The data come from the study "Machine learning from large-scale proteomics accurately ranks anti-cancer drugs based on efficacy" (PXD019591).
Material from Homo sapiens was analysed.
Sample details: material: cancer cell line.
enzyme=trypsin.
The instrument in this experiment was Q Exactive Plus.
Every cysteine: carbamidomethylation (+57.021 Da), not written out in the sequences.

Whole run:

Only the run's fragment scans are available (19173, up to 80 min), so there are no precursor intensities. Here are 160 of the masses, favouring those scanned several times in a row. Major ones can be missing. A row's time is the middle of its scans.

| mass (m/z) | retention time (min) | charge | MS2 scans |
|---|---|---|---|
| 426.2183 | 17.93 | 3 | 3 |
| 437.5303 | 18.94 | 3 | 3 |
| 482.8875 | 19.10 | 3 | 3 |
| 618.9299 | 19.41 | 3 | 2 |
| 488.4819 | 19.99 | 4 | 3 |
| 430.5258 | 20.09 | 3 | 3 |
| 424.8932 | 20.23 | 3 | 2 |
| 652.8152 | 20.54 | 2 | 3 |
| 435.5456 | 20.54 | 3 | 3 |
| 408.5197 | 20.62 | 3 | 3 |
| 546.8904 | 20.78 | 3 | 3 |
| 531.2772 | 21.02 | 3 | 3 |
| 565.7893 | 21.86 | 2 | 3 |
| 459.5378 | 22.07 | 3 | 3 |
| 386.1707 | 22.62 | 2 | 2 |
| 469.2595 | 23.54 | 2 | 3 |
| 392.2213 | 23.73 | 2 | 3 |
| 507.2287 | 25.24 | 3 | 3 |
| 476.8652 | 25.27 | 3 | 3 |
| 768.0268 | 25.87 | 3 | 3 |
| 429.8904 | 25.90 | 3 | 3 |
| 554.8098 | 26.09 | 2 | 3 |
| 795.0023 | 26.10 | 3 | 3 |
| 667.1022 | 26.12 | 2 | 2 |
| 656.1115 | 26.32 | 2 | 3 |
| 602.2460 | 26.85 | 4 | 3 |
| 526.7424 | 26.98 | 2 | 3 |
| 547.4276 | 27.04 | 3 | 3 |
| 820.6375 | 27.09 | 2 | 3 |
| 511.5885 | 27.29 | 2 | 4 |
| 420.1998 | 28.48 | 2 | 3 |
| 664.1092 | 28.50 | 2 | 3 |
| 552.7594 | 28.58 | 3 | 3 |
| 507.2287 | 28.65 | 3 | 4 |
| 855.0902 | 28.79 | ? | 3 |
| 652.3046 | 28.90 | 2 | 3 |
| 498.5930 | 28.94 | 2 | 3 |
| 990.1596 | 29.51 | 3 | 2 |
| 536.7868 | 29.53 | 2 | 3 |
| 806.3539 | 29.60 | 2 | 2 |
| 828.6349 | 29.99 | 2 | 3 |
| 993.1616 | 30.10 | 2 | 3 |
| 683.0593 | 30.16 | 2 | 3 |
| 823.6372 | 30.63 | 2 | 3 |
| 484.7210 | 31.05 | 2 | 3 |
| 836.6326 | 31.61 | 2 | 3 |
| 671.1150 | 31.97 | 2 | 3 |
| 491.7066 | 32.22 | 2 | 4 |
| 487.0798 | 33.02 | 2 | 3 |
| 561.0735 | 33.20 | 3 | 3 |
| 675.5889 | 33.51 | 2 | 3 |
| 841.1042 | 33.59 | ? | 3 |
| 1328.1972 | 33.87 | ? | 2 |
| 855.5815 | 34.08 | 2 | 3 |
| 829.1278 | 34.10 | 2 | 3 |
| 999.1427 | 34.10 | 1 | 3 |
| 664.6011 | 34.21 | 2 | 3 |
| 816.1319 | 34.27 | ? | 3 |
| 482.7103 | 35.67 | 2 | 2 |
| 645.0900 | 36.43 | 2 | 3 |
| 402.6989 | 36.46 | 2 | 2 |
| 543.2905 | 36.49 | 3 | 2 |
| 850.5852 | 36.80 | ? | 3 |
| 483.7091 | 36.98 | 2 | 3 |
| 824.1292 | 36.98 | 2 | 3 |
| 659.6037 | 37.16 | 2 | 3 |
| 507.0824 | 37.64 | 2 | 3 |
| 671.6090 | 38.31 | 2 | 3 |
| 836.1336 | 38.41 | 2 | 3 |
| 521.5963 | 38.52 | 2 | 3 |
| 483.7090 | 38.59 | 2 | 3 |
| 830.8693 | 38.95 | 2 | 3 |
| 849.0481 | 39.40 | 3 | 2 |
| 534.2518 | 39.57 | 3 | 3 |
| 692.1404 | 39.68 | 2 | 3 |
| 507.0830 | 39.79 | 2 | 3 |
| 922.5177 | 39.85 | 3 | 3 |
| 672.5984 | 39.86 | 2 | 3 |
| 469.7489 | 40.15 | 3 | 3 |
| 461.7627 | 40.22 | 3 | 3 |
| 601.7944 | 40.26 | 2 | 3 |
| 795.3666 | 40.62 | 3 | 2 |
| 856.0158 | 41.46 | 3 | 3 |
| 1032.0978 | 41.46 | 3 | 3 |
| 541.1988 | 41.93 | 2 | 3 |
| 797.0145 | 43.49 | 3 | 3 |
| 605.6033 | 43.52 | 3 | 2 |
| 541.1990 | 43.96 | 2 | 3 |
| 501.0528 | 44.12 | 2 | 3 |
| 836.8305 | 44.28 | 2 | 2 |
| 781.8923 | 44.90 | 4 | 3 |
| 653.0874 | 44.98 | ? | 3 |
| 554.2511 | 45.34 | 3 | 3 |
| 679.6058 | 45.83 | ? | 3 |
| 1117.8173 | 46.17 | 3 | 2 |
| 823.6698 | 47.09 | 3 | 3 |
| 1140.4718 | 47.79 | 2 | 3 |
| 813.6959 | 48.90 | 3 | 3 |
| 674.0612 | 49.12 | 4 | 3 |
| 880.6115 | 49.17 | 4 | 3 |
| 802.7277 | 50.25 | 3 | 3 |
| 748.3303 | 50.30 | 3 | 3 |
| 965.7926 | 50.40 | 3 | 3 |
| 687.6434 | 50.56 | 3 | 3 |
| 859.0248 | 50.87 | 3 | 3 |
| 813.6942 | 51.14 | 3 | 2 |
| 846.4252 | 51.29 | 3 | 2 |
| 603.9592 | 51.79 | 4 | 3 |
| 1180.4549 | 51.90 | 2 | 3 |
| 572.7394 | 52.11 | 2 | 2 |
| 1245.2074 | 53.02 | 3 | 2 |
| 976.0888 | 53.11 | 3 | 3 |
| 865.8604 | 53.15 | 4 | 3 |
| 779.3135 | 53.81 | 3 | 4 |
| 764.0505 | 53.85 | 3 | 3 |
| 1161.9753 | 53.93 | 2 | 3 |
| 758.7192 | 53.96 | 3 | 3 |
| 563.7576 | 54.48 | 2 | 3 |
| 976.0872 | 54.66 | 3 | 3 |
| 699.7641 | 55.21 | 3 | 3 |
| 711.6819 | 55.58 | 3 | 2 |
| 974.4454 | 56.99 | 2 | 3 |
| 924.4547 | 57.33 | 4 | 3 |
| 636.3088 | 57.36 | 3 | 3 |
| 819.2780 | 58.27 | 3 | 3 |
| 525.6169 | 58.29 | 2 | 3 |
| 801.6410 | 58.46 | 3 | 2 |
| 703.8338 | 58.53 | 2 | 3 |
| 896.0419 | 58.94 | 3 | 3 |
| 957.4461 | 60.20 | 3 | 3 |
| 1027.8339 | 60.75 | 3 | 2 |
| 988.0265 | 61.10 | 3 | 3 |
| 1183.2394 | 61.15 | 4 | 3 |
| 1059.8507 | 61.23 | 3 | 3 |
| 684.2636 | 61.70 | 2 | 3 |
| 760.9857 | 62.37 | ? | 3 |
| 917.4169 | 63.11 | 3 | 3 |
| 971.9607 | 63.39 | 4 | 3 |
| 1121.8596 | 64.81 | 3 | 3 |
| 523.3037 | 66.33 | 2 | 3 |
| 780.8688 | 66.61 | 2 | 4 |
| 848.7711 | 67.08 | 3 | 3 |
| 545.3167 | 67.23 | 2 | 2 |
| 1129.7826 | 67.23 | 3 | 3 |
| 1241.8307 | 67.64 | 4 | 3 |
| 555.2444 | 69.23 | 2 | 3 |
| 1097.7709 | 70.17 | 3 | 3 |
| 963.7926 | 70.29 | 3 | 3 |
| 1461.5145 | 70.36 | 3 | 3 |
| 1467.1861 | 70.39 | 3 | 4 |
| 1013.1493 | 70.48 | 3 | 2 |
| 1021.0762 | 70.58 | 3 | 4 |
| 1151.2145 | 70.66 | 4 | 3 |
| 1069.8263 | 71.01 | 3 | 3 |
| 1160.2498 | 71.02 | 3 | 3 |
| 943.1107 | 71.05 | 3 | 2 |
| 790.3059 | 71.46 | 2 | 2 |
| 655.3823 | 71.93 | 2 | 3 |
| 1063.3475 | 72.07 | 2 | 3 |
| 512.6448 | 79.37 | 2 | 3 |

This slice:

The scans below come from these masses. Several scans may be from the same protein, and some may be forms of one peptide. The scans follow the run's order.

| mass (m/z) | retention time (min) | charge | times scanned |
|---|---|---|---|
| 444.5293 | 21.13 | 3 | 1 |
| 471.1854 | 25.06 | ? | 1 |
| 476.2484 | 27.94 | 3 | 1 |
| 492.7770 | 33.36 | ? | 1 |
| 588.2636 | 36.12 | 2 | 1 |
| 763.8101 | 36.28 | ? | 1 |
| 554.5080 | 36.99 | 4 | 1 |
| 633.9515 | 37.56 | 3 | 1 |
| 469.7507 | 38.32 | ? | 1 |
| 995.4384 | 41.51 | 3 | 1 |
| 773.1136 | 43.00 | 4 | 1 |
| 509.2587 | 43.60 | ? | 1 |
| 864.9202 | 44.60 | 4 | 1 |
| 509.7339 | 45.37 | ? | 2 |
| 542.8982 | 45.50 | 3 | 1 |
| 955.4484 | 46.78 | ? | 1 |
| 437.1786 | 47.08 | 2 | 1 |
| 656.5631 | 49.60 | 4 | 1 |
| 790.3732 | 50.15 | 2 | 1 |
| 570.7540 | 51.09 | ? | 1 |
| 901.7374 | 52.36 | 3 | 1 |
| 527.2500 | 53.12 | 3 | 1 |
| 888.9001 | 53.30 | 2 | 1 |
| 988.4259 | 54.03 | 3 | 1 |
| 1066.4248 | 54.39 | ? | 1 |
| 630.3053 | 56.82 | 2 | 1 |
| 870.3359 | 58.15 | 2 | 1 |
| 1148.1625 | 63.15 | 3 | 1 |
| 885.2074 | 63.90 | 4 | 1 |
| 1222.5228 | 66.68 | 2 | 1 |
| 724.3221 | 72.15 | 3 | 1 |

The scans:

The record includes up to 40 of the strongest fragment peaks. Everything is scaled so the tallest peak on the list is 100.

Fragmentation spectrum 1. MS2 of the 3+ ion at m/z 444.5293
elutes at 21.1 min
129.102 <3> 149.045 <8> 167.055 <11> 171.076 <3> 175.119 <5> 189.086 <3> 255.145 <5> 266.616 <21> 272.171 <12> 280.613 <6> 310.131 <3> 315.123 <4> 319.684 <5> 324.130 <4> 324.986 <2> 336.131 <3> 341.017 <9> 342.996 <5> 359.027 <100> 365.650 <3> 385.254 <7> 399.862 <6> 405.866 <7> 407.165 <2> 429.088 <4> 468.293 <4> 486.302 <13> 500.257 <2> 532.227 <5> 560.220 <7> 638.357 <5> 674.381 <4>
Assigned peaks:
| m/z | ion |
|---|---|
| 175.12 | y1 +R |
| 272.17 | y2 +P |
| 385.25 | y3 +L |
| 486.30 | y4 +T |
| 674.38 | y6 +ST |
| 255.15 | y2-NH3 |
| 468.29 | y4-H2O |
| 336.13 | b3-H3PO4 |
| 560.22 | b5-H3PO4 |
| 280.61 | b5-H3PO4 2+ |
| 324.13 | b6-H3PO4 2+ |
Possible sequences: {"S(ph)EHSHSTTLPR": "55%", "SEHS(ph)HSTTLPR": "40%"}
The peaks do not settle the modification site.
From: Integrin beta-4 (ITGB4, P16144)

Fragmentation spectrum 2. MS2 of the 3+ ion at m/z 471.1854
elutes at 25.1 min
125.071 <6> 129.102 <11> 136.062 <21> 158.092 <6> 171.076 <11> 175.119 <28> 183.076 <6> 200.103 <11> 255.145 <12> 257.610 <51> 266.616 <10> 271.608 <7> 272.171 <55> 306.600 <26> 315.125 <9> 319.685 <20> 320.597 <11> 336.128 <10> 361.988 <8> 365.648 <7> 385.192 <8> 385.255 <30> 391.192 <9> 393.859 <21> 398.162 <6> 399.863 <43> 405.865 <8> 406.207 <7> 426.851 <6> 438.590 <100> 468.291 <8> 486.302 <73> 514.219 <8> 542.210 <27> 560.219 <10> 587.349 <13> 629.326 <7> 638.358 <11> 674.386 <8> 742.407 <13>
Assigned peaks:
| m/z | ion |
|---|---|
| 175.12 | y1 +R |
| 272.17 | y2 +P |
| 385.26 | y3 +L |
| 486.30 | y4 +T |
| 587.35 | y5 +T |
| 674.39 | y6 +S |
| 158.09 | y1-NH3 |
| 255.15 | y2-NH3 |
| 468.29 | y4-H2O |
| 336.13 | b3-H3PO4 |
| 320.60 | b5-H3PO4 2+ |
Possible sequences: {"S(ph)EHS(ph)HSTTLPR": "90%"}
From: Integrin beta-4 (ITGB4, P16144)

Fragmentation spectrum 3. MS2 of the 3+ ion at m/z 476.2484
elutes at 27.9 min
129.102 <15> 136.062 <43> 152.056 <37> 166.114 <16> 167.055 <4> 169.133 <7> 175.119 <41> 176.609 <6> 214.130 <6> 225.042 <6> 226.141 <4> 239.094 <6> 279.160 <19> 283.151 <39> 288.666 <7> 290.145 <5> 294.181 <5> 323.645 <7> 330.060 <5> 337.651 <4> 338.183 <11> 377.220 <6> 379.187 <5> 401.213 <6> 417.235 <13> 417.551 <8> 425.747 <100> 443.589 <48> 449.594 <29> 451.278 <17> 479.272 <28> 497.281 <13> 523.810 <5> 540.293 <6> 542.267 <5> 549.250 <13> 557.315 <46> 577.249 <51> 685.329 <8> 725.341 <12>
Assigned peaks:
| m/z | ion |
|---|---|
| 175.12 | y1 +R |
| 166.11 | y2 2+ +R |
| 557.32 | y4 +PE |
| 279.16 | y4 2+ |
| 377.22 | y6 2+ +PV |
| 425.75 | y7 2+ +P |
| 523.81 | y9 2+ +PV |
| 214.13 | b2 +RG |
| 577.25 | b5 +S(ph)PV |
| 337.65 | b6 2+ +P |
| 540.29 | y4-NH3 |
| 417.24 | y7-NH3 2+ |
| 283.15 | b3-H3PO4 |
| 479.27 | b5-H3PO4 |
| 288.67 | b6-H3PO4 2+ |
| 549.25 | a5 |
| 443.59 | parent-H3PO4 3+ |
| 294.18 | internal-PVP |
Possible sequences: {"RGS(ph)PVPPVPERR": "99%"}
From: Protein FAM83H (FAM83H, Q6ZRV2)

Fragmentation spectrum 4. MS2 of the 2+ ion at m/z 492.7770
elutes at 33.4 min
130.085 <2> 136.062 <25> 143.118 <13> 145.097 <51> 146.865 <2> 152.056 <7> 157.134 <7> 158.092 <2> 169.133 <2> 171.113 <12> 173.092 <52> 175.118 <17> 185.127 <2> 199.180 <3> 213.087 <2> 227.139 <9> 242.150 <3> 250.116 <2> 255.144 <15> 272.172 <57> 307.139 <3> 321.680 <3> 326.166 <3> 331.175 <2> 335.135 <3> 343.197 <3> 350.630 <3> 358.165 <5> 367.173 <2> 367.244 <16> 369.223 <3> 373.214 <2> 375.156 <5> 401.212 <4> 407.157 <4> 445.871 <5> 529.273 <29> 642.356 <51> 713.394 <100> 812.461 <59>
Assigned peaks:
| m/z | ion |
|---|---|
| 175.12 | y1 +R |
| 272.17 | y2 +P |
| 642.36 | y5 +QEI |
| 321.68 | y5 2+ |
| 185.13 | b2 +LA |
| 343.20 | b4 +AS |
| 158.09 | y1-NH3 |
| 255.14 | y2-NH3 |
| 367.24 | y3-H2O |
| 157.13 | a2 |
Possible sequences: {"LAASQEIPR": "85%", "LASAQEIPR": "5%"}
The order of two neighbouring residues is in doubt.
From: Dynein axonemal heavy chain 11 (DNAH11, Q96DT5)

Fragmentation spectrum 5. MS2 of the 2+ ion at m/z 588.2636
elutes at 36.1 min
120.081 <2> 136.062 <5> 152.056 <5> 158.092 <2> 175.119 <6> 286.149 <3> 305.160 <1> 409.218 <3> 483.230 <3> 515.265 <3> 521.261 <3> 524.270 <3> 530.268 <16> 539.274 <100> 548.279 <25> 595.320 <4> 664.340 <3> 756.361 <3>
Assigned peaks:
| m/z | ion |
|---|---|
| 175.12 | y1 +R |
| 409.22 | y3 +SF |
| 595.32 | y5 +SV |
| 286.15 | b2 +(ac)-SR |
| 158.09 | y1-NH3 |
| 305.16 | y2-NH3 |
| 664.34 | y6-H3PO4 |
| 483.23 | b4-H3PO4 |
| 756.36 | b7-H3PO4 |
| 539.27 | parent-H3PO4 2+ |
| 120.08 | immonium F |
Possible sequences: {"(ac)-SRQS(ph)SVSFR": "95%"}
From: Keratin, type II cytoskeletal 5 (KRT5, P13647) (or a close relative), a common contaminant

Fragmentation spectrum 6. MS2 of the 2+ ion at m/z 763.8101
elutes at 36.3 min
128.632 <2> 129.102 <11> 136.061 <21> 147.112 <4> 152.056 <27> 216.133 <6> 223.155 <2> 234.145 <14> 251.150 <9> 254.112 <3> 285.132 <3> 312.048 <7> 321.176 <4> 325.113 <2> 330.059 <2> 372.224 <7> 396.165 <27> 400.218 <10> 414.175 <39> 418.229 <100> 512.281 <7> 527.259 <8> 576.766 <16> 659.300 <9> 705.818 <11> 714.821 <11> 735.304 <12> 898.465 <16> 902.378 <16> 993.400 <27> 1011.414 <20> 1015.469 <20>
Assigned peaks:
| m/z | ion |
|---|---|
| 147.11 | y1 +K |
| 234.15 | y2 +S |
| 321.18 | y3 +S |
| 418.23 | y4 +P |
| 414.18 | b3 +EFH |
| 527.26 | b4 +L |
| 129.10 | y1-H2O |
| 216.13 | y2-H2O |
| 400.22 | y4-H2O |
| 659.30 | y7-H3PO4 |
| 902.38 | y9-H3PO4 |
| 1015.47 | y10-H3PO4 |
| 576.77 | y11-H3PO4 2+ |
| 396.17 | b3-H2O |
| 1011.41 | b9-H3PO4 |
| 714.82 | parent-H3PO4 2+ |
| 223.16 | internal-HL-CO |
| 251.15 | internal-HL |
| 285.13 | internal-FH |
Possible sequences: {"EFHLNES(ph)GDPSSK": "99%"}
From: Protein SET (SET, Q01105) (or a close relative)

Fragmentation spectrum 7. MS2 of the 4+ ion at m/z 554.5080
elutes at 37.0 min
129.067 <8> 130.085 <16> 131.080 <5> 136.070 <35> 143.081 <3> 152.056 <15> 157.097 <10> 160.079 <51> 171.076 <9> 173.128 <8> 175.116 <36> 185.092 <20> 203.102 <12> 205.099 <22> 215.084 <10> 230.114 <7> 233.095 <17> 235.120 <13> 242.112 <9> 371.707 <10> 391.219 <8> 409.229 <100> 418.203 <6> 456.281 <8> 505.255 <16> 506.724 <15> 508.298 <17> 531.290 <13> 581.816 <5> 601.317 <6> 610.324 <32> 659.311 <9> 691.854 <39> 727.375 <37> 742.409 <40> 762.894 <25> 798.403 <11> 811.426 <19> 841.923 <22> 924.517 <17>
Assigned peaks:
| m/z | ion |
|---|---|
| 175.12 | y1 +R |
| 409.23 | y3 +PH |
| 508.30 | y4 +V |
| 742.41 | y6 +PH |
| 371.71 | y6 2+ |
| 659.31 | y11 2+ |
| 233.10 | b2 +MT |
| 391.22 | y3-H2O |
| 811.43 | y7-H3PO4 |
| 924.52 | y8-H3PO4 |
| 531.29 | y9-H3PO4 2+ |
| 581.82 | y10-H3PO4 2+ |
| 610.32 | y11-H3PO4 2+ |
| 691.85 | y12-H3PO4 2+ |
| 727.38 | y13-H3PO4 2+ |
| 762.89 | y14-H3PO4 2+ |
| 798.40 | y15-H3PO4 2+ |
| 841.92 | y16-H3PO4 2+ |
| 215.08 | b2-H2O |
| 205.10 | a2 |
| 143.08 | internal-AA |
| 185.09 | internal-TT-H2O |
| 203.10 | internal-TT |
| 230.11 | internal-SAA |
| 235.12 | internal-PH |
Possible sequences: {"MTTTSAAAYGTHLS(ph)PHVPHR": "99%"}
From: Integrin beta-4 (ITGB4, P16144)

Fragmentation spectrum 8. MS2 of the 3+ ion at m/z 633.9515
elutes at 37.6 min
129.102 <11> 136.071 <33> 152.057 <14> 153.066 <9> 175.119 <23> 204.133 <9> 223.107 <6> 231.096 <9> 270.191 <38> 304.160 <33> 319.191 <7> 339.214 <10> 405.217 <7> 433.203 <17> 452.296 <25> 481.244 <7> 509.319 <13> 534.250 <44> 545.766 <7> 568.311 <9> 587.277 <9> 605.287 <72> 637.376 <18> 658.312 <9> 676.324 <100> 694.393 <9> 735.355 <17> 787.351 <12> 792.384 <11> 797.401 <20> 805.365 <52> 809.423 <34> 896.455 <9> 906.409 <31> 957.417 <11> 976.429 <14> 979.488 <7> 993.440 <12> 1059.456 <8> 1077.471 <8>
Assigned peaks:
| m/z | ion |
|---|---|
| 175.12 | y1 +R |
| 304.16 | y2 +E |
| 433.20 | y3 +E |
| 534.25 | y4 +T |
| 605.29 | y5 +A |
| 676.32 | y6 +A |
| 805.37 | y7 +E |
| 906.41 | y8 +T |
| 993.44 | y9 +S |
| 270.19 | b2 +RL |
| 735.36 | b6 |
| 587.28 | y5-H2O |
| 658.31 | y6-H2O |
| 787.35 | y7-H2O |
| 339.21 | b3-H3PO4 |
| 452.30 | b4-H3PO4 |
| 509.32 | b5-H3PO4 |
| 637.38 | b6-H3PO4 |
| 319.19 | b6-H3PO4 2+ |
| 694.39 | b7-H3PO4 |
| 809.42 | b8-H3PO4 |
| 405.22 | b8-H3PO4 2+ |
| 896.46 | b9-H3PO4 |
| 976.43 | b9-H2O |
| 1077.47 | b10-H2O |
| 231.10 | internal-TE |
Possible sequences: {"RLS(ph)LGQGDSTEAATEER": "99%"}
From: Protein FAM83H (FAM83H, Q6ZRV2)

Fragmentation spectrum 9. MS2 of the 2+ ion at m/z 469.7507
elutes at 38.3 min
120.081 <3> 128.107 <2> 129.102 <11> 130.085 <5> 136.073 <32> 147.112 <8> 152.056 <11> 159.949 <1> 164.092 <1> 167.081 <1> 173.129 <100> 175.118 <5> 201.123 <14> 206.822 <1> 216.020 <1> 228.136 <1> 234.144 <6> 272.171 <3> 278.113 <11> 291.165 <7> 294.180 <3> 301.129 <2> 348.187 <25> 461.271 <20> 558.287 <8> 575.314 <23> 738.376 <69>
Assigned peaks:
| m/z | ion |
|---|---|
| 147.11 | y1 +K |
| 234.14 | y2 +S |
| 291.17 | y3 +G |
| 348.19 | y4 +G |
| 461.27 | y5 +L |
| 575.31 | y6 +N |
| 738.38 | y7 +Y |
| 201.12 | b2 +SL |
| 129.10 | y1-H2O |
| 130.09 | y1-NH3 |
| 558.29 | y6-NH3 |
| 173.13 | a2 |
| 228.14 | internal-NL |
| 278.11 | internal-YN |
| 136.07 | immonium Y |
Possible sequences: {"SLYNLGGSK": "99%"}
From: Keratin, type II cytoskeletal 5 (KRT5, P13647) (or a close relative), a common contaminant

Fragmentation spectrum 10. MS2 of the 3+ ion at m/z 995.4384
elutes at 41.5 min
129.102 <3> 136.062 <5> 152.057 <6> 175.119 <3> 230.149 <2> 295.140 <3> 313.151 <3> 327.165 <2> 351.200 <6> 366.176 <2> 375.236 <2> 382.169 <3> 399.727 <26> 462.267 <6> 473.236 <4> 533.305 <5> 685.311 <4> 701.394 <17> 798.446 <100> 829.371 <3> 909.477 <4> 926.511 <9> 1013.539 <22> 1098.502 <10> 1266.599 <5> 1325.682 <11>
Assigned peaks:
| m/z | ion |
|---|---|
| 175.12 | y1 +R |
| 375.24 | y3 +SL |
| 462.27 | y4 +S |
| 533.31 | y5 +A |
| 701.39 | y7 +PA |
| 351.20 | y7 2+ |
| 798.45 | y8 +P |
| 399.73 | y8 2+ |
| 926.51 | y9 +Q |
| 1013.54 | y10 +S |
| 1325.68 | y13 +PSQ |
| 230.15 | b2 +TK |
| 473.24 | b4 +DQ |
| 685.31 | b6 +PD |
| 829.37 | b8 +GS |
| 909.48 | y9-NH3 |
| 327.17 | b3-H2O |
| 1098.50 | b11-H3PO4 |
| 1266.60 | b13-H3PO4 |
| 295.14 | internal-PSQ-H2O |
| 313.15 | internal-PSQ |
Possible sequences: {"TKDQPDGSSLS(ph)PAQS(ph)PSQSQPPAASSLR": "70%", "TKDQPDGSS(ph)LSPAQS(ph)PSQSQPPAASSLR": "20%"}
The peaks do not settle the modification site.
From: Myosin phosphatase Rho-interacting protein (MPRIP, Q6WCQ1)

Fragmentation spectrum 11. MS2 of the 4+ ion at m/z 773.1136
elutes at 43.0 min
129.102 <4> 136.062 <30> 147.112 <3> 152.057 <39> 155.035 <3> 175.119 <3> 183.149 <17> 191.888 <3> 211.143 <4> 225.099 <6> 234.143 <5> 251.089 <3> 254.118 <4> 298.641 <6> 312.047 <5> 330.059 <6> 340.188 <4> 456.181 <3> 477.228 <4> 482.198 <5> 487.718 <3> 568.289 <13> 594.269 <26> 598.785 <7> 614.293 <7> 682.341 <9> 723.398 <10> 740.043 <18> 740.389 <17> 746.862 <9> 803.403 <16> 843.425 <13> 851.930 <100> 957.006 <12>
Assigned peaks:
| m/z | ion |
|---|---|
| 147.11 | y1 +K |
| 234.14 | y2 +S |
| 477.23 | y4 +NE |
| 614.29 | y5 +H |
| 682.34 | y13 2+ |
| 746.86 | y14 2+ +E |
| 803.40 | y15 2+ +L |
| 851.93 | y16 2+ +P |
| 568.29 | y16 3+ |
| 957.01 | y18 2+ +PL |
| 225.10 | b2 +SH |
| 129.10 | y1-H2O |
| 298.64 | y5-H2O 2+ |
| 482.20 | b5-H3PO4 |
| 183.15 | internal-PL-CO |
| 211.14 | internal-PL |
| 340.19 | internal-PLE |
Possible sequences: {"SHSTS(ph)PQGLDSPLPLEGSGAHQVLHNESK": "40%", "SHSTSPQGLDS(ph)PLPLEGSGAHQVLHNESK": "25%", "SHS(ph)TSPQGLDSPLPLEGSGAHQVLHNESK": "15%", "SHST(ph)SPQGLDSPLPLEGSGAHQVLHNESK": "5%"}
The peaks do not settle the modification site.
From: Protein FAM83H (FAM83H, Q6ZRV2)

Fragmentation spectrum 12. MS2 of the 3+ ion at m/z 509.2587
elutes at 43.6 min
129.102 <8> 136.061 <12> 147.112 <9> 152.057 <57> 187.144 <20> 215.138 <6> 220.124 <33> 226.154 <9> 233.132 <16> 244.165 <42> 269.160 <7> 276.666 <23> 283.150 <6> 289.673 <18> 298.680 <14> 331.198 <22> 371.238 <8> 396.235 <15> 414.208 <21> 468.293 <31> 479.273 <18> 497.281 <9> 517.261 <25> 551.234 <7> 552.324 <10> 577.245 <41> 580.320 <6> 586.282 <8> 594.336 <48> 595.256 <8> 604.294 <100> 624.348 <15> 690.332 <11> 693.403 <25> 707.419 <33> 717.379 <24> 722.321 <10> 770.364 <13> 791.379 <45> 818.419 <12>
Assigned peaks:
| m/z | ion |
|---|---|
| 147.11 | y1 +K |
| 244.17 | y2 +P |
| 331.20 | y3 +S |
| 517.26 | y5 +GE |
| 604.29 | y6 +S |
| 717.38 | y7 +I |
| 818.42 | y8 +T |
| 595.26 | b5 |
| 690.33 | b13 2+ |
| 129.10 | y1-H2O |
| 226.15 | y2-H2O |
| 586.28 | y6-H2O |
| 283.15 | b3-H3PO4 |
| 396.24 | b4-H3PO4 |
| 497.28 | b5-H3PO4 |
| 577.25 | b5-H2O |
| 791.38 | b7-H2O |
| 187.14 | internal-LT-CO |
| 215.14 | internal-LT |
Possible sequences: {"RGS(ph)LTLTISGESPK": "98%"}
From: Protein FAM83H (FAM83H, Q6ZRV2)

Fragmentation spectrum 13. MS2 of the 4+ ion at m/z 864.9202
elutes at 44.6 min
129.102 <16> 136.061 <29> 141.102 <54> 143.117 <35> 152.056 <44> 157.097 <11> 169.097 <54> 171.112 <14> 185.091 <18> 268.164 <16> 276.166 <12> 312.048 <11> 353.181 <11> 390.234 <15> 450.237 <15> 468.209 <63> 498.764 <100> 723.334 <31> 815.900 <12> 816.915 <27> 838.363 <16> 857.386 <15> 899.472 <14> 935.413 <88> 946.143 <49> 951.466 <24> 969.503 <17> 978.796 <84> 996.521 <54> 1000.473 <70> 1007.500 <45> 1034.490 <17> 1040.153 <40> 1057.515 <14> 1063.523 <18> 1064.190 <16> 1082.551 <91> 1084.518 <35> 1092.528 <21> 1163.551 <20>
Assigned peaks:
| m/z | ion |
|---|---|
| 390.23 | y3 +KDK |
| 723.33 | y6 +MSD |
| 838.36 | y7 +D |
| 935.41 | y8 +P |
| 468.21 | y8 2+ |
| 969.50 | y19 2+ |
| 1082.55 | y21 2+ +PE |
| 1040.15 | y30 3+ |
| 171.11 | b2 +AV |
| 268.16 | b3 +P |
| 129.10 | y1-H2O |
| 143.12 | a2 |
| 353.18 | internal-PGPT |
Possible sequences: {"AVPAPS(ph)PGPTHNSPELGRPPAAGVLAPDMSDKDK": "45%", "AVPAPSPGPTHNS(ph)PELGRPPAAGVLAPDMSDKDK": "40%", "AVPAPSPGPT(ph)HNSPELGRPPAAGVLAPDMSDKDK": "5%"}
The peaks do not settle the modification site.
From: Protein FAM83H (FAM83H, Q6ZRV2)

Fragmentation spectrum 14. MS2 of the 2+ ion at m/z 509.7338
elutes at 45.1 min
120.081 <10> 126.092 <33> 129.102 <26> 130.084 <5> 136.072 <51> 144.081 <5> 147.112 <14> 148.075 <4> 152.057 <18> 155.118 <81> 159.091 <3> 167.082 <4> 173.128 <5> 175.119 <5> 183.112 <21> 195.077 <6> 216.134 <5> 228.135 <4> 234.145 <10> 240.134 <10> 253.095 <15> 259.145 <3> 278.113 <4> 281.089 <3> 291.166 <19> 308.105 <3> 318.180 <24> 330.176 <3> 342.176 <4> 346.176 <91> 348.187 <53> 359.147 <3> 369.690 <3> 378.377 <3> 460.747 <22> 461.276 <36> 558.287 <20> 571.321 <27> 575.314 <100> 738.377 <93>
Relative to scan 9, the neutral mass is about 79.97 Da heavier. The peaks in common include scan 9's y1, y2, y3, y4, y5, y6 and y7. Shifted by that mass: scan 9's b2 to 281.09.
Assigned peaks:
| m/z | ion |
|---|---|
| 147.11 | y1 +K |
| 234.15 | y2 +S |
| 291.17 | y3 +G |
| 348.19 | y4 +G |
| 461.28 | y5 +L |
| 575.31 | y6 +N |
| 738.38 | y7 +Y |
| 369.69 | y7 2+ |
| 281.09 | b2 +S(ph)L |
| 129.10 | y1-H2O |
| 130.08 | y1-NH3 |
| 216.13 | y2-H2O |
| 330.18 | y4-H2O |
| 558.29 | y6-NH3 |
| 183.11 | b2-H3PO4 |
| 346.18 | b3-H3PO4 |
| 253.10 | a2 |
| 460.75 | parent-H3PO4 2+ |
| 228.14 | internal-NL |
| 278.11 | internal-YN |
| 342.18 | internal-NLGG |
Possible sequences: {"S(ph)LYNLGGSK": "99%"}
From: Keratin, type II cytoskeletal 5 (KRT5, P13647) (or a close relative), a common contaminant

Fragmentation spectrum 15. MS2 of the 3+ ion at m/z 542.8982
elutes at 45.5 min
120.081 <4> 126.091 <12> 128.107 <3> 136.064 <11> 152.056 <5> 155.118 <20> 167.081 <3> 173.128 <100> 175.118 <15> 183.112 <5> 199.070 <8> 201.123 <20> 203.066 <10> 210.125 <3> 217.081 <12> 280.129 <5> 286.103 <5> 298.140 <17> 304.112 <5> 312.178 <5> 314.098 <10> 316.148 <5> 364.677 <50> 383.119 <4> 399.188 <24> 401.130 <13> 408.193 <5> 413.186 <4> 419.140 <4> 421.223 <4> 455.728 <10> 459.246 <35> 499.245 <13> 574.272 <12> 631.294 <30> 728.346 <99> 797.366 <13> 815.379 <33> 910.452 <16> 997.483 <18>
Assigned peaks:
| m/z | ion |
|---|---|
| 175.12 | y1 +R |
| 312.18 | y2 +H |
| 459.25 | y3 +F |
| 574.27 | y4 +D |
| 631.29 | y5 +G |
| 728.35 | y6 +P |
| 364.68 | y6 2+ |
| 201.12 | b2 +SL |
| 316.15 | b3 +D |
| 797.37 | y7-H3PO4 |
| 399.19 | y7-H3PO4 2+ |
| 910.45 | y8-H3PO4 |
| 455.73 | y8-H3PO4 2+ |
| 997.48 | y9-H3PO4 |
| 499.25 | y9-H3PO4 2+ |
| 183.11 | b2-H2O |
| 298.14 | b3-H2O |
| 173.13 | a2 |
| 199.07 | internal-SE-H2O |
| 203.07 | internal-DS |
| 217.08 | internal-SE |
| 286.10 | internal-SES-H2O |
| 304.11 | internal-SES |
| 419.14 | internal-DSES |
| 120.08 | immonium F |
Possible sequences: {"SLDSESIS(ph)PGDFHR": "98%"}
From: Rho GTPase-activating protein 29 (ARHGAP29, Q52LW3)

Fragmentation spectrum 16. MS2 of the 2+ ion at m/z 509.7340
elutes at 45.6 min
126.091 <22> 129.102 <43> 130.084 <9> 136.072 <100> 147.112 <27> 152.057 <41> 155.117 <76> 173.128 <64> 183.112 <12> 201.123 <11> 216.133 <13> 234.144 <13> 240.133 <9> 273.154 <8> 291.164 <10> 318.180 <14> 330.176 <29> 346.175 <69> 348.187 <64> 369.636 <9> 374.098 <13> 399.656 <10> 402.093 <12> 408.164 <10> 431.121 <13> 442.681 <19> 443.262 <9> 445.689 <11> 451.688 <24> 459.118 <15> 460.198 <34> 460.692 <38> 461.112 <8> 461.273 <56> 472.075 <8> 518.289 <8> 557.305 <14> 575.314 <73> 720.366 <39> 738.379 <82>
The same precursor as scan 14. The peaks in common include scan 14's y1, y2, y3, y4, y5, y6 and y7.
Assigned peaks:
| m/z | ion |
|---|---|
| 147.11 | y1 +K |
| 234.14 | y2 +S |
| 291.16 | y3 +G |
| 348.19 | y4 +G |
| 461.27 | y5 +L |
| 575.31 | y6 +N |
| 738.38 | y7 +Y |
| 129.10 | y1-H2O |
| 130.08 | y1-NH3 |
| 216.13 | y2-H2O |
| 273.15 | y3-H2O |
| 330.18 | y4-H2O |
| 443.26 | y5-H2O |
| 557.31 | y6-H2O |
| 720.37 | y7-H2O |
| 183.11 | b2-H3PO4 |
| 346.18 | b3-H3PO4 |
Possible sequences: {"S(ph)LYNLGGSK": "99%"}
From: Keratin, type II cytoskeletal 5 (KRT5, P13647) (or a close relative), a common contaminant

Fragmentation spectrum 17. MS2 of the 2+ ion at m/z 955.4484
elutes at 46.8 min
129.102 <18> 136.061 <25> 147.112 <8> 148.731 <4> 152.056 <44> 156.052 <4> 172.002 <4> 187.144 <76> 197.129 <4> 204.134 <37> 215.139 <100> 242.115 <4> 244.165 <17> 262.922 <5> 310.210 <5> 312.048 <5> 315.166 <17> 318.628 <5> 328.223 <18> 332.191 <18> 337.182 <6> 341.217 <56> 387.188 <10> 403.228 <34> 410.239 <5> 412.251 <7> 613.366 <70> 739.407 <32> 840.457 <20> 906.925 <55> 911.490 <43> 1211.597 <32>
Assigned peaks:
| m/z | ion |
|---|---|
| 147.11 | y1 +K |
| 204.13 | y2 +G |
| 332.19 | y3 +Q |
| 403.23 | y4 +A |
| 613.37 | y6 +PL |
| 215.14 | b2 +TL |
| 328.22 | b3 +L |
| 129.10 | y1-H2O |
| 315.17 | y3-NH3 |
| 739.41 | y8-H3PO4 |
| 840.46 | y9-H3PO4 |
| 911.49 | y10-H3PO4 |
| 1211.60 | y14-H3PO4 |
| 197.13 | b2-H2O |
| 310.21 | b3-H2O |
| 187.14 | a2 |
| 387.19 | internal-LTGD |
| 410.24 | internal-PLAQ |
Possible sequences: {"TLLTGDGGGEATGS(ph)PLAQGK": "95%"}
From: Myosin phosphatase Rho-interacting protein (MPRIP, Q6WCQ1)

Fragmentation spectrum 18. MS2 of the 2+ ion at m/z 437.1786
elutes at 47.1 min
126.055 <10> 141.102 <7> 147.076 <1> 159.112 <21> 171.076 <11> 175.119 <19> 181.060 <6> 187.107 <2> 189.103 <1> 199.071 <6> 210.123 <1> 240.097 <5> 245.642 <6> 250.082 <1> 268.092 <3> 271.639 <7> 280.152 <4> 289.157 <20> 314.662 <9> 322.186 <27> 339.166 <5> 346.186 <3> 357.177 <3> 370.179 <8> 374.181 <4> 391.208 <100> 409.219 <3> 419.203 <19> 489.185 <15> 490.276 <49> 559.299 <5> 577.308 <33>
Assigned peaks:
| m/z | ion |
|---|---|
| 175.12 | y1 +R |
| 322.19 | y2 +F |
| 489.19 | y3 +S(ph) |
| 199.07 | b2 +(pyro)-QS |
| 391.21 | y3-H3PO4 |
| 490.28 | y4-H3PO4 |
| 245.64 | y4-H3PO4 2+ |
| 577.31 | y5-H3PO4 |
| 289.16 | y5-H3PO4 2+ |
| 181.06 | b2-H2O |
| 268.09 | b3-H2O |
| 171.08 | a2 |
| 159.11 | internal-SV-CO |
| 187.11 | internal-SV |
Possible sequences: {"(pyro)-QSSVS(ph)FR": "99%"}
From: Keratin, type II cytoskeletal 5 (KRT5, P13647) (or a close relative), a common contaminant

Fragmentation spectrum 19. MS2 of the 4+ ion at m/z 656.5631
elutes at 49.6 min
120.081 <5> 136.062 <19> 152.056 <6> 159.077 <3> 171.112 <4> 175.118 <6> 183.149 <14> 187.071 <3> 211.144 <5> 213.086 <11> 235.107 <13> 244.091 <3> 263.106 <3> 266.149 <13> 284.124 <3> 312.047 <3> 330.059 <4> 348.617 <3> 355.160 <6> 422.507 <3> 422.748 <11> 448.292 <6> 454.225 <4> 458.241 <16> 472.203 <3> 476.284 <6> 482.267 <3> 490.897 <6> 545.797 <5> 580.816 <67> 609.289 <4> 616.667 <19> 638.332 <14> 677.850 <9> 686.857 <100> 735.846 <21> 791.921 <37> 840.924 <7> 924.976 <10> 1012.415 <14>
Assigned peaks:
| m/z | ion |
|---|---|
| 175.12 | y1 +R |
| 735.85 | y13 2+ |
| 490.90 | y13 3+ |
| 840.92 | y15 2+ +PL |
| 924.98 | y17 2+ +PA |
| 263.11 | b2 +DF |
| 422.75 | y7-H3PO4 2+ |
| 580.82 | y11-H3PO4 2+ |
| 638.33 | y12-H3PO4 2+ |
| 686.86 | y13-H3PO4 2+ |
| 791.92 | y15-H3PO4 2+ |
| 235.11 | a2 |
| 159.08 | internal-AS |
| 183.15 | internal-PL-CO |
| 187.07 | internal-DA |
| 211.14 | internal-PL |
| 213.09 | internal-PD |
| 266.15 | internal-APP |
| 284.12 | internal-PDA |
| 120.08 | immonium F |
Possible sequences: {"DFTNEAPPAPLPDASASPLS(ph)PHRR": "70%", "DFTNEAPPAPLPDASAS(ph)PLSPHRR": "15%", "DFTNEAPPAPLPDAS(ph)ASPLSPHRR": "5%"}
The peaks do not settle the modification site.
From: Myosin phosphatase Rho-interacting protein (MPRIP, Q6WCQ1)

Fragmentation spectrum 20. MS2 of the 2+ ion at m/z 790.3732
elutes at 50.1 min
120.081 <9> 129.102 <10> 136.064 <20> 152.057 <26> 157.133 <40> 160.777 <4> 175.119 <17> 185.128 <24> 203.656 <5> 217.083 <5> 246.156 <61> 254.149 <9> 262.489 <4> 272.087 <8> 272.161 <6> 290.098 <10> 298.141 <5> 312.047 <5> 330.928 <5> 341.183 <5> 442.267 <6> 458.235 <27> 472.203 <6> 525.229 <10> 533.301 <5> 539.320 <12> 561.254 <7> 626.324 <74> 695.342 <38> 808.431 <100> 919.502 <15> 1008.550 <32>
Assigned peaks:
| m/z | ion |
|---|---|
| 175.12 | y1 +R |
| 246.16 | y2 +A |
| 458.24 | y4 +PD |
| 626.32 | y6 +PA |
| 185.13 | b2 +AL |
| 272.16 | b3 +S |
| 561.25 | b6 +SDS |
| 695.34 | y7-H3PO4 |
| 808.43 | y8-H3PO4 |
| 1008.55 | y10-H3PO4 |
| 254.15 | b3-H2O |
| 341.18 | b4-H2O |
| 157.13 | a2 |
| 272.09 | internal-SSD-H2O |
| 290.10 | internal-SSD |
Possible sequences: {"ALSSDSILS(ph)PAPDAR": "99%"}
From: Mitotic interactor and substrate of PLK1 (MISP, Q8IVT2)

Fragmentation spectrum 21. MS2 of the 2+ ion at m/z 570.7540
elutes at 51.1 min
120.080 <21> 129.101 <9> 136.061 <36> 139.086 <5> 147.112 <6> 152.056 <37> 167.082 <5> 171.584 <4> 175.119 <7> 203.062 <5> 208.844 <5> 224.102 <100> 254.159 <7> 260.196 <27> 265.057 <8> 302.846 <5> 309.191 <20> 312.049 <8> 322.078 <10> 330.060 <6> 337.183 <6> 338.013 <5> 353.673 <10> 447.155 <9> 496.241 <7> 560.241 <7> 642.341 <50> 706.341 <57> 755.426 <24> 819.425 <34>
Assigned peaks:
| m/z | ion |
|---|---|
| 147.11 | y1 +K |
| 260.20 | y2 +L |
| 706.34 | y6 |
| 353.67 | y6 2+ |
| 819.43 | y7 +L |
| 265.06 | b2 +S(ph)P |
| 322.08 | b3 +G |
| 129.10 | y1-H2O |
| 642.34 | y6-CH4SO |
| 755.43 | y7-CH4SO |
| 167.08 | b2-H3PO4 |
| 224.10 | b3-H3PO4 |
| 337.18 | b4-H3PO4 |
| 447.16 | internal-PM(ox)SD |
Possible sequences: {"S(ph)PGLPM(ox)SDLK": "99%"}
From: Myosin phosphatase Rho-interacting protein (MPRIP, Q6WCQ1)

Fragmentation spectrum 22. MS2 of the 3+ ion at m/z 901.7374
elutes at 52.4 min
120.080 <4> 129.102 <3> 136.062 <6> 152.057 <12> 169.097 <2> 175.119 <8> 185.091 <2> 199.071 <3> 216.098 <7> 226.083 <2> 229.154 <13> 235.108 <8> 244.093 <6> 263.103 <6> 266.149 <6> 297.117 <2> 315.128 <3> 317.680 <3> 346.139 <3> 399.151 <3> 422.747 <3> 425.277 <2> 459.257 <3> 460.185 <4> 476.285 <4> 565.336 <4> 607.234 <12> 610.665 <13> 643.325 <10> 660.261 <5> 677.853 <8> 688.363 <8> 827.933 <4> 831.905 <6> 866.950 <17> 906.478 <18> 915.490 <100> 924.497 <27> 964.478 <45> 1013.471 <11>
Assigned peaks:
| m/z | ion |
|---|---|
| 175.12 | y1 +R |
| 565.34 | y4 +PHR |
| 1013.47 | y18 2+ |
| 263.10 | b2 +DF |
| 607.23 | b5 +TNE |
| 317.68 | y5-H3PO4 2+ |
| 422.75 | y7-H3PO4 2+ |
| 831.91 | y15-H3PO4 2+ |
| 964.48 | y18-H3PO4 2+ |
| 346.14 | b3-H2O |
| 460.19 | b4-H2O |
| 660.26 | b6-H2O |
| 235.11 | a2 |
| 266.15 | internal-APP |
| 297.12 | internal-NEA-H2O |
| 315.13 | internal-NEA |
| 476.29 | internal-PPAPL |
| 120.08 | immonium F |
Possible sequences: {"DFTNEAPPAPLPDASAS(ph)PLS(ph)PHRR": "75%", "DFTNEAPPAPLPDAS(ph)ASPLS(ph)PHRR": "15%"}
The peaks do not settle the modification site.
From: Myosin phosphatase Rho-interacting protein (MPRIP, Q6WCQ1)

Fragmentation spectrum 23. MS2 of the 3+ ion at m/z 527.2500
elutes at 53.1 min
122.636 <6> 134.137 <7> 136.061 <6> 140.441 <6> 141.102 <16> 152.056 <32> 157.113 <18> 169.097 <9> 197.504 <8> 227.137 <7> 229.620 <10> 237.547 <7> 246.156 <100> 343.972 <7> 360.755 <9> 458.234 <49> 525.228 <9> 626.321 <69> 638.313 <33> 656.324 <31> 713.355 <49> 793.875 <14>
Assigned peaks:
| m/z | ion |
|---|---|
| 246.16 | y2 +AR |
| 458.23 | y4 +PD |
| 229.62 | y4 2+ |
| 626.32 | y6 +PA |
| 713.36 | y7 +S |
| 656.32 | b7-H3PO4 |
| 141.10 | internal-PA-CO |
| 169.10 | internal-PA |
Possible sequences: {"ALS(ph)SDSILSPAPDAR": "30%", "ALSSDS(ph)ILSPAPDAR": "30%", "ALSS(ph)DSILSPAPDAR": "25%"}
The peaks do not settle the modification site.
From: Mitotic interactor and substrate of PLK1 (MISP, Q8IVT2)

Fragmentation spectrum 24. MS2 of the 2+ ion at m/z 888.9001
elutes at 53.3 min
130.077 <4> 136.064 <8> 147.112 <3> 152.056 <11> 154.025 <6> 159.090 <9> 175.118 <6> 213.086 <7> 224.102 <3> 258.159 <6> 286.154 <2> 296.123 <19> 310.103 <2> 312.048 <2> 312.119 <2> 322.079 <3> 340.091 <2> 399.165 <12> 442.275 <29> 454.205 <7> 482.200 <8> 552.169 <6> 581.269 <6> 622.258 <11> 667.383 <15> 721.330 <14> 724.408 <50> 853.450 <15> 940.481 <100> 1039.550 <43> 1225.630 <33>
Assigned peaks:
| m/z | ion |
|---|---|
| 175.12 | y1 +R |
| 442.28 | y4 +PGL |
| 667.38 | y6 +PQ |
| 724.41 | y7 +G |
| 853.45 | y8 +E |
| 940.48 | y9 +S |
| 1039.55 | y10 +V |
| 1225.63 | y11 +W |
| 340.09 | b3 +AST(ph) |
| 552.17 | b5 +PD |
| 322.08 | b3-H2O |
| 213.09 | internal-PD |
| 258.16 | internal-WV-CO |
| 286.15 | internal-WV |
| 399.17 | internal-PDW |
| 159.09 | immonium W |
Possible sequences: {"AST(ph)PDWVSEGPQPGLR": "75%", "AS(ph)TPDWVSEGPQPGLR": "25%"}
The peaks do not settle the modification site.
From: Mitotic interactor and substrate of PLK1 (MISP, Q8IVT2)

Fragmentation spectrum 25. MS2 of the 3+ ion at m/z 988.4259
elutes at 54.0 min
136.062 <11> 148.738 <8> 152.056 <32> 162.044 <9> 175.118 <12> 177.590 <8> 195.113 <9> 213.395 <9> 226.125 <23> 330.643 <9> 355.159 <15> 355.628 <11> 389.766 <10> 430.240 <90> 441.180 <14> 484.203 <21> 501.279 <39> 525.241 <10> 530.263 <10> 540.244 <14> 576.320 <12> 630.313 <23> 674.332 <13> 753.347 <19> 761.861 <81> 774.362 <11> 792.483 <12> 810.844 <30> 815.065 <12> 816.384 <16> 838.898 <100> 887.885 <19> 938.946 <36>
Assigned peaks:
| m/z | ion |
|---|---|
| 175.12 | y1 +R |
| 430.24 | y4 +PTG |
| 501.28 | y5 +A |
| 630.31 | y6 +E |
| 816.38 | y8 +GE |
| 810.84 | y15 2+ |
| 887.89 | y17 2+ +PG |
| 761.86 | y15-H3PO4 2+ |
| 838.90 | y17-H3PO4 2+ |
| 441.18 | b4-H2O |
| 540.24 | b5-H2O |
| 195.11 | internal-PP |
| 355.16 | internal-PQE |
| 484.20 | internal-PQEE |
Possible sequences: {"MPETVPQEEM(ox)PGPPLNS(ph)ESGEEAPTGR at M+1": "90%"}
From: DNA-directed RNA polymerase I subunit RPA34 (POLR1G, O15446)

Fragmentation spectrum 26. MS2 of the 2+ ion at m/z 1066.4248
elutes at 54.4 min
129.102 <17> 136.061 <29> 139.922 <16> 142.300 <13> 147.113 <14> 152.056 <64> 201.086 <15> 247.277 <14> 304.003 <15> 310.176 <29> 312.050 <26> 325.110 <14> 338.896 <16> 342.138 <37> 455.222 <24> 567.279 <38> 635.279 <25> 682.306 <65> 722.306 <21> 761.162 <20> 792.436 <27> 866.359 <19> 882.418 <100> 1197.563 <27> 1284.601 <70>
Assigned peaks:
| m/z | ion |
|---|---|
| 147.11 | y1 +K |
| 310.18 | y2 +Y |
| 567.28 | y4 +EQ |
| 682.31 | y5 +D |
| 882.42 | y7 +SL |
| 1197.56 | y10 +SDI |
| 1284.60 | y11 +S |
| 129.10 | y1-H2O |
| 342.14 | b4-H3PO4 |
| 455.22 | b5-H3PO4 |
Possible sequences: {"TGS(ph)NIS(ph)GASSDISLDEQYK": "70%", "T(ph)GSNIS(ph)GASSDISLDEQYK": "25%"}
The peaks do not settle the modification site.
From: Oxysterol-binding protein 1 (OSBP, P22059)

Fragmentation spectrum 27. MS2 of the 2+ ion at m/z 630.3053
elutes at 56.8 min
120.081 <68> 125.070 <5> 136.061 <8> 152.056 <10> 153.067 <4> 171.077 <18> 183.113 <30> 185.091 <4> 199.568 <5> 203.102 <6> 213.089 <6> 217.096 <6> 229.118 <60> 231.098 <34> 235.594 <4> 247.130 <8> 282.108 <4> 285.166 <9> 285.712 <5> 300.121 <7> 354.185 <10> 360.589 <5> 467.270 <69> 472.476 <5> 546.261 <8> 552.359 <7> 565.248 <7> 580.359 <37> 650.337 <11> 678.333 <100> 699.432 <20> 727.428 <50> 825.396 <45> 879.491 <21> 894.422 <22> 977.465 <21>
Assigned peaks:
| m/z | ion |
|---|---|
| 247.13 | y2 +EV |
| 285.17 | b2 +RQ |
| 565.25 | b4 +S(ph)I |
| 678.33 | b5 +L |
| 825.40 | b6 +F |
| 229.12 | y2-H2O |
| 354.19 | b3-H3PO4 |
| 467.27 | b4-H3PO4 |
| 580.36 | b5-H3PO4 |
| 727.43 | b6-H3PO4 |
| 894.42 | b7-H2O |
| 650.34 | a5 |
| 203.10 | internal-TE-CO |
| 231.10 | internal-TE |
| 120.08 | immonium F |
Possible sequences: {"RQS(ph)ILFSTEV": "99%"}
From: Breakpoint cluster region protein (BCR, P11274)

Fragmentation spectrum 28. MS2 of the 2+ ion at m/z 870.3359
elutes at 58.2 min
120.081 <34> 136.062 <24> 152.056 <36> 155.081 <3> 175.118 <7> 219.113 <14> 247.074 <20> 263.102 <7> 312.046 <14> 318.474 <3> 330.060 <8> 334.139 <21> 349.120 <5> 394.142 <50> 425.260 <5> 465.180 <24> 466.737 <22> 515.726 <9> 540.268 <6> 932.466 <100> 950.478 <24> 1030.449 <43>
Assigned peaks:
| m/z | ion |
|---|---|
| 175.12 | y1 +R |
| 425.26 | y3 +LH |
| 247.07 | b2 +MD |
| 394.14 | b3 +F |
| 465.18 | b4 +A |
| 1030.45 | y9-H3PO4 |
| 515.73 | y9-H3PO4 2+ |
| 155.08 | internal-PG |
| 219.11 | internal-FA |
| 263.10 | internal-DF |
| 334.14 | internal-DFA |
| 120.08 | immonium F |
Possible sequences: {"MDFAFPGS(ph)TNS(ph)LHR": "45%", "MDFAFPGST(ph)NS(ph)LHR": "25%", "MDFAFPGS(ph)T(ph)NSLHR": "20%"}
The peaks do not settle the modification site.
From: Integrin beta-4 (ITGB4, P16144)

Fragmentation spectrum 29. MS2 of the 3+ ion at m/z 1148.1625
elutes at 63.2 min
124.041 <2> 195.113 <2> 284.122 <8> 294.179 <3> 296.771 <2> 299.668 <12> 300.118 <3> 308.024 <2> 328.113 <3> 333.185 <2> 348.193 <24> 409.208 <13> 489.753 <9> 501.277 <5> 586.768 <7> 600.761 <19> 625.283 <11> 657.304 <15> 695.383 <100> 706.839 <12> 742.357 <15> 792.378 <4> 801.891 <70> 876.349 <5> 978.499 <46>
Assigned peaks:
| m/z | ion |
|---|---|
| 333.19 | y3 +SAR |
| 501.28 | y5 +PA |
| 299.67 | y6 2+ +P |
| 695.38 | y7 +P |
| 348.19 | y7 2+ |
| 978.50 | y10 +PGE |
| 489.75 | y10 2+ |
| 801.89 | y16 2+ |
| 328.11 | b3 +DPD |
| 300.12 | a3 |
| 195.11 | internal-PP |
| 284.12 | internal-EPG |
| 294.18 | internal-PPV |
| 409.21 | internal-PPVD |
| 625.28 | internal-PPVDSE |
Possible sequences: {"DPDSNPYSLLDTS(ph)EPEPPVDSEPGEPPPASAR": "40%", "DPDS(ph)NPYSLLDTSEPEPPVDSEPGEPPPASAR": "15%", "DPDSNPY(ph)SLLDTSEPEPPVDSEPGEPPPASAR": "10%", "DPDSNPYSLLDT(ph)SEPEPPVDSEPGEPPPASAR": "10%"}
The peaks do not settle the modification site.
From: RNA-binding protein FXR2 (FXR2, P51116), if the peptide is right

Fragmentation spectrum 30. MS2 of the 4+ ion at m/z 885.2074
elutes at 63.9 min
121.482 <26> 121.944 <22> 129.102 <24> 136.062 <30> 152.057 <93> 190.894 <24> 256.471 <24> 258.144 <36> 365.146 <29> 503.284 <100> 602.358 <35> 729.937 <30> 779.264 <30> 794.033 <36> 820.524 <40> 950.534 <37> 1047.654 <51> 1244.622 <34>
Assigned peaks:
| m/z | ion |
|---|---|
| 503.28 | y4 |
| 602.36 | y5 +V |
| 820.52 | b8 |
| 1047.65 | b10 +IN |
| 129.10 | y1-H2O |
| 258.14 | y2-NH3 |
Possible sequences: {"KPVLPALTINPTIAEGPS(ph)PTSEGASEANLVDLQK": "30%", "KPVLPALTINPTIAEGPSPTSEGAS(ph)EANLVDLQK": "15%", "KPVLPALTINPTIAEGPSPTS(ph)EGASEANLVDLQK": "5%", "KPVLPALTINPT(ph)IAEGPSPTSEGASEANLVDLQK": "5%"}
The peaks do not settle the modification site.
From: Dual specificity mitogen-activated protein kinase kinase 2 (MAP2K2, P36507), if the peptide is right

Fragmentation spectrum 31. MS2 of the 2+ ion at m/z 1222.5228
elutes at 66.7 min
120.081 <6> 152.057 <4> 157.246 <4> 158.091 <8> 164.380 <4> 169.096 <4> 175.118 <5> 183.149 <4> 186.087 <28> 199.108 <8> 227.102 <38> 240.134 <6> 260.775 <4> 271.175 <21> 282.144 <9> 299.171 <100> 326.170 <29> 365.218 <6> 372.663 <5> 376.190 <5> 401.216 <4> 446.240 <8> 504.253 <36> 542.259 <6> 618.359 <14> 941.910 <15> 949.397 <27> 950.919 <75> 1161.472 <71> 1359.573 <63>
Assigned peaks:
| m/z | ion |
|---|---|
| 175.12 | y1 +R |
| 376.19 | y3 +NS |
| 504.25 | y4 +Q |
| 949.40 | y8 |
| 1161.47 | y10 +PD |
| 1359.57 | y12 +PT |
| 186.09 | b2 +NA |
| 299.17 | b3 +L |
| 446.24 | b4 +F |
| 950.92 | y17-H3PO4 2+ |
| 282.14 | b3-NH3 |
| 158.09 | a2 |
| 271.18 | a3 |
| 199.11 | internal-PT |
| 227.10 | internal-PE |
| 326.17 | internal-PEV |
| 120.08 | immonium F |
Possible sequences: {"NALFPEVFS(ph)PTPDENSDQNSR": "90%"}
From: Mitotic interactor and substrate of PLK1 (MISP, Q8IVT2)

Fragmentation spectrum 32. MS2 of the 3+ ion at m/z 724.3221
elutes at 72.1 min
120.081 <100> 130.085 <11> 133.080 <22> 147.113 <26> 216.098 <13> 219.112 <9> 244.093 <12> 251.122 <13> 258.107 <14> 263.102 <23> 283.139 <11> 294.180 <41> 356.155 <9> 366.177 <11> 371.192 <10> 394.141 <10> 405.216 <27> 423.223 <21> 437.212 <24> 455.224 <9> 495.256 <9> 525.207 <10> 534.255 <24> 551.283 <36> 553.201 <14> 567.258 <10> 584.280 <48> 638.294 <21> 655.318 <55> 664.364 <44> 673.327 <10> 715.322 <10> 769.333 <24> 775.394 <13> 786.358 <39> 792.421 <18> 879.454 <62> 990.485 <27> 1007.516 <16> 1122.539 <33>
Assigned peaks:
| m/z | ion |
|---|---|
| 147.11 | y1 +K |
| 294.18 | y2 +F |
| 423.22 | y3 +E |
| 551.28 | y4 +Q |
| 664.36 | y5 +I |
| 792.42 | y6 +Q |
| 879.45 | y7 +S |
| 1007.52 | y8 +Q |
| 1122.54 | y9 +D |
| 553.20 | b5 |
| 130.09 | y1-NH3 |
| 405.22 | y3-H2O |
| 534.26 | y4-NH3 |
| 775.39 | y6-NH3 |
| 990.49 | y8-NH3 |
| 495.26 | y8-H2O 2+ |
| 356.16 | b4-H3PO4 |
| 455.22 | b5-H3PO4 |
| 673.33 | b7-H3PO4 |
| 525.21 | a5 |
| 216.10 | internal-QS |
| 219.11 | internal-FA |
| 244.09 | internal-DQ |
| 258.11 | internal-QE |
| 263.10 | internal-FD |
| 371.19 | internal-IQE |
| 394.14 | internal-MFD |
| 120.08 | immonium F |
Possible sequences: {"ATS(ph)NVFAMFDQSQIQEFK": "55%", "AT(ph)SNVFAMFDQSQIQEFK": "45%"}
The peaks do not settle the modification site.
From: Myosin regulatory light chain 12A (MYL12A, P19105) (or a close relative)

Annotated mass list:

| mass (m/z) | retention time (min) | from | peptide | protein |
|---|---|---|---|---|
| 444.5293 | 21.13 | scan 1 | S(ph)EHSHSTTLPR (site uncertain) | ITGB4 |
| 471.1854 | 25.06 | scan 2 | S(ph)EHS(ph)HSTTLPR | ITGB4 |
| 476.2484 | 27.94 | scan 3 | RGS(ph)PVPPVPERR | FAM83H |
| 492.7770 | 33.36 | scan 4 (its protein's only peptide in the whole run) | LAASQEIPR | DNAH11 (rests on one peptide) |
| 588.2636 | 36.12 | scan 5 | (ac)-SRQS(ph)SVSFR | KRT5 (or a close relative), a contaminant |
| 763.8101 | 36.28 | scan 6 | EFHLNES(ph)GDPSSK | SET (or a close relative) |
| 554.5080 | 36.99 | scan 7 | MTTTSAAAYGTHLS(ph)PHVPHR | ITGB4 |
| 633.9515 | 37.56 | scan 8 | RLS(ph)LGQGDSTEAATEER | FAM83H |
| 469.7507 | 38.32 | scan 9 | SLYNLGGSK | KRT5 (or a close relative), a contaminant |
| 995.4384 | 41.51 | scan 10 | TKDQPDGSSLS(ph)PAQS(ph)PSQSQPPAASSLR (site uncertain) | MPRIP |
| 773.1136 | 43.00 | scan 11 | SHSTS(ph)PQGLDSPLPLEGSGAHQVLHNESK (site uncertain) | FAM83H |
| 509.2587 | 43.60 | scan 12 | RGS(ph)LTLTISGESPK | FAM83H |
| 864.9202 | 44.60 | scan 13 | AVPAPS(ph)PGPTHNSPELGRPPAAGVLAPDMSDKDK (site uncertain) | FAM83H |
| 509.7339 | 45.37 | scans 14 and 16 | S(ph)LYNLGGSK | KRT5 (or a close relative), a contaminant |
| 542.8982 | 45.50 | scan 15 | SLDSESIS(ph)PGDFHR | ARHGAP29 |
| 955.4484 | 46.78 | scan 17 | TLLTGDGGGEATGS(ph)PLAQGK | MPRIP |
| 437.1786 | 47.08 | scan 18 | (pyro)-QSSVS(ph)FR | KRT5 (or a close relative), a contaminant |
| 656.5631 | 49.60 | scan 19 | DFTNEAPPAPLPDASASPLS(ph)PHRR (site uncertain) | MPRIP |
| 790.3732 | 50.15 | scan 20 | ALSSDSILS(ph)PAPDAR | MISP |
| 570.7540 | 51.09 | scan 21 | S(ph)PGLPM(ox)SDLK | MPRIP |
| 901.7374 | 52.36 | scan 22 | DFTNEAPPAPLPDASAS(ph)PLS(ph)PHRR (site uncertain) | MPRIP |
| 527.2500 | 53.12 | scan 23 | ALS(ph)SDSILSPAPDAR (site uncertain) | MISP |
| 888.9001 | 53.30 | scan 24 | AST(ph)PDWVSEGPQPGLR (site uncertain) | MISP |
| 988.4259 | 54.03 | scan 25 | MPETVPQEEM(ox)PGPPLNS(ph)ESGEEAPTGR at M+1 | POLR1G |
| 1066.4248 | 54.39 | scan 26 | TGS(ph)NIS(ph)GASSDISLDEQYK (site uncertain) | OSBP |
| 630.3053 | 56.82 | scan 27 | RQS(ph)ILFSTEV | BCR |
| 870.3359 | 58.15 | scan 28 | MDFAFPGS(ph)TNS(ph)LHR (site uncertain) | ITGB4 |
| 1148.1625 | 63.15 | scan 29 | DPDSNPYSLLDTS(ph)EPEPPVDSEPGEPPPASAR (only a guess) | FXR2, if the peptide is right |
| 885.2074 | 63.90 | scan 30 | KPVLPALTINPTIAEGPS(ph)PTSEGASEANLVDLQK (only a guess) | MAP2K2, if the peptide is right |
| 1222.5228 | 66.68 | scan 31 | NALFPEVFS(ph)PTPDENSDQNSR | MISP |
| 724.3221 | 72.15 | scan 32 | ATS(ph)NVFAMFDQSQIQEFK (site uncertain) | MYL12A (or a close relative) |

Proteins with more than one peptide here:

- Scans 1, 2, 7 and 28: 3 peptides of Integrin beta-4 (ITGB4, P16144). These scans cover residues 1447-1480 and 1498-1508 of its 1822 residues.
- Scans 3, 8, 11, 12 and 13: 5 peptides of Protein FAM83H (FAM83H, Q6ZRV2). These scans cover residues 840-868, 912-923, 934-947, 1001-1017 and 1056-1089 of its 1179 residues.
- Scans 5, 9, 14, 16 and 18: 3 peptides of Keratin, type II cytoskeletal 5 (KRT5, P13647), a common contaminant. These scans cover residues 2-10 and 64-72 of its 590 residues.
- Scans 10, 17, 19, 21 and 22: 4 peptides of Myosin phosphatase Rho-interacting protein (MPRIP, Q6WCQ1). These scans cover residues 210-237, 346-369, 619-628 and 878-897 of its 1025 residues.
- Scans 20, 23, 24 and 31: 3 peptides of Mitotic interactor and substrate of PLK1 (MISP, Q8IVT2). These scans cover residues 375-390, 392-406 and 567-587 of its 679 residues.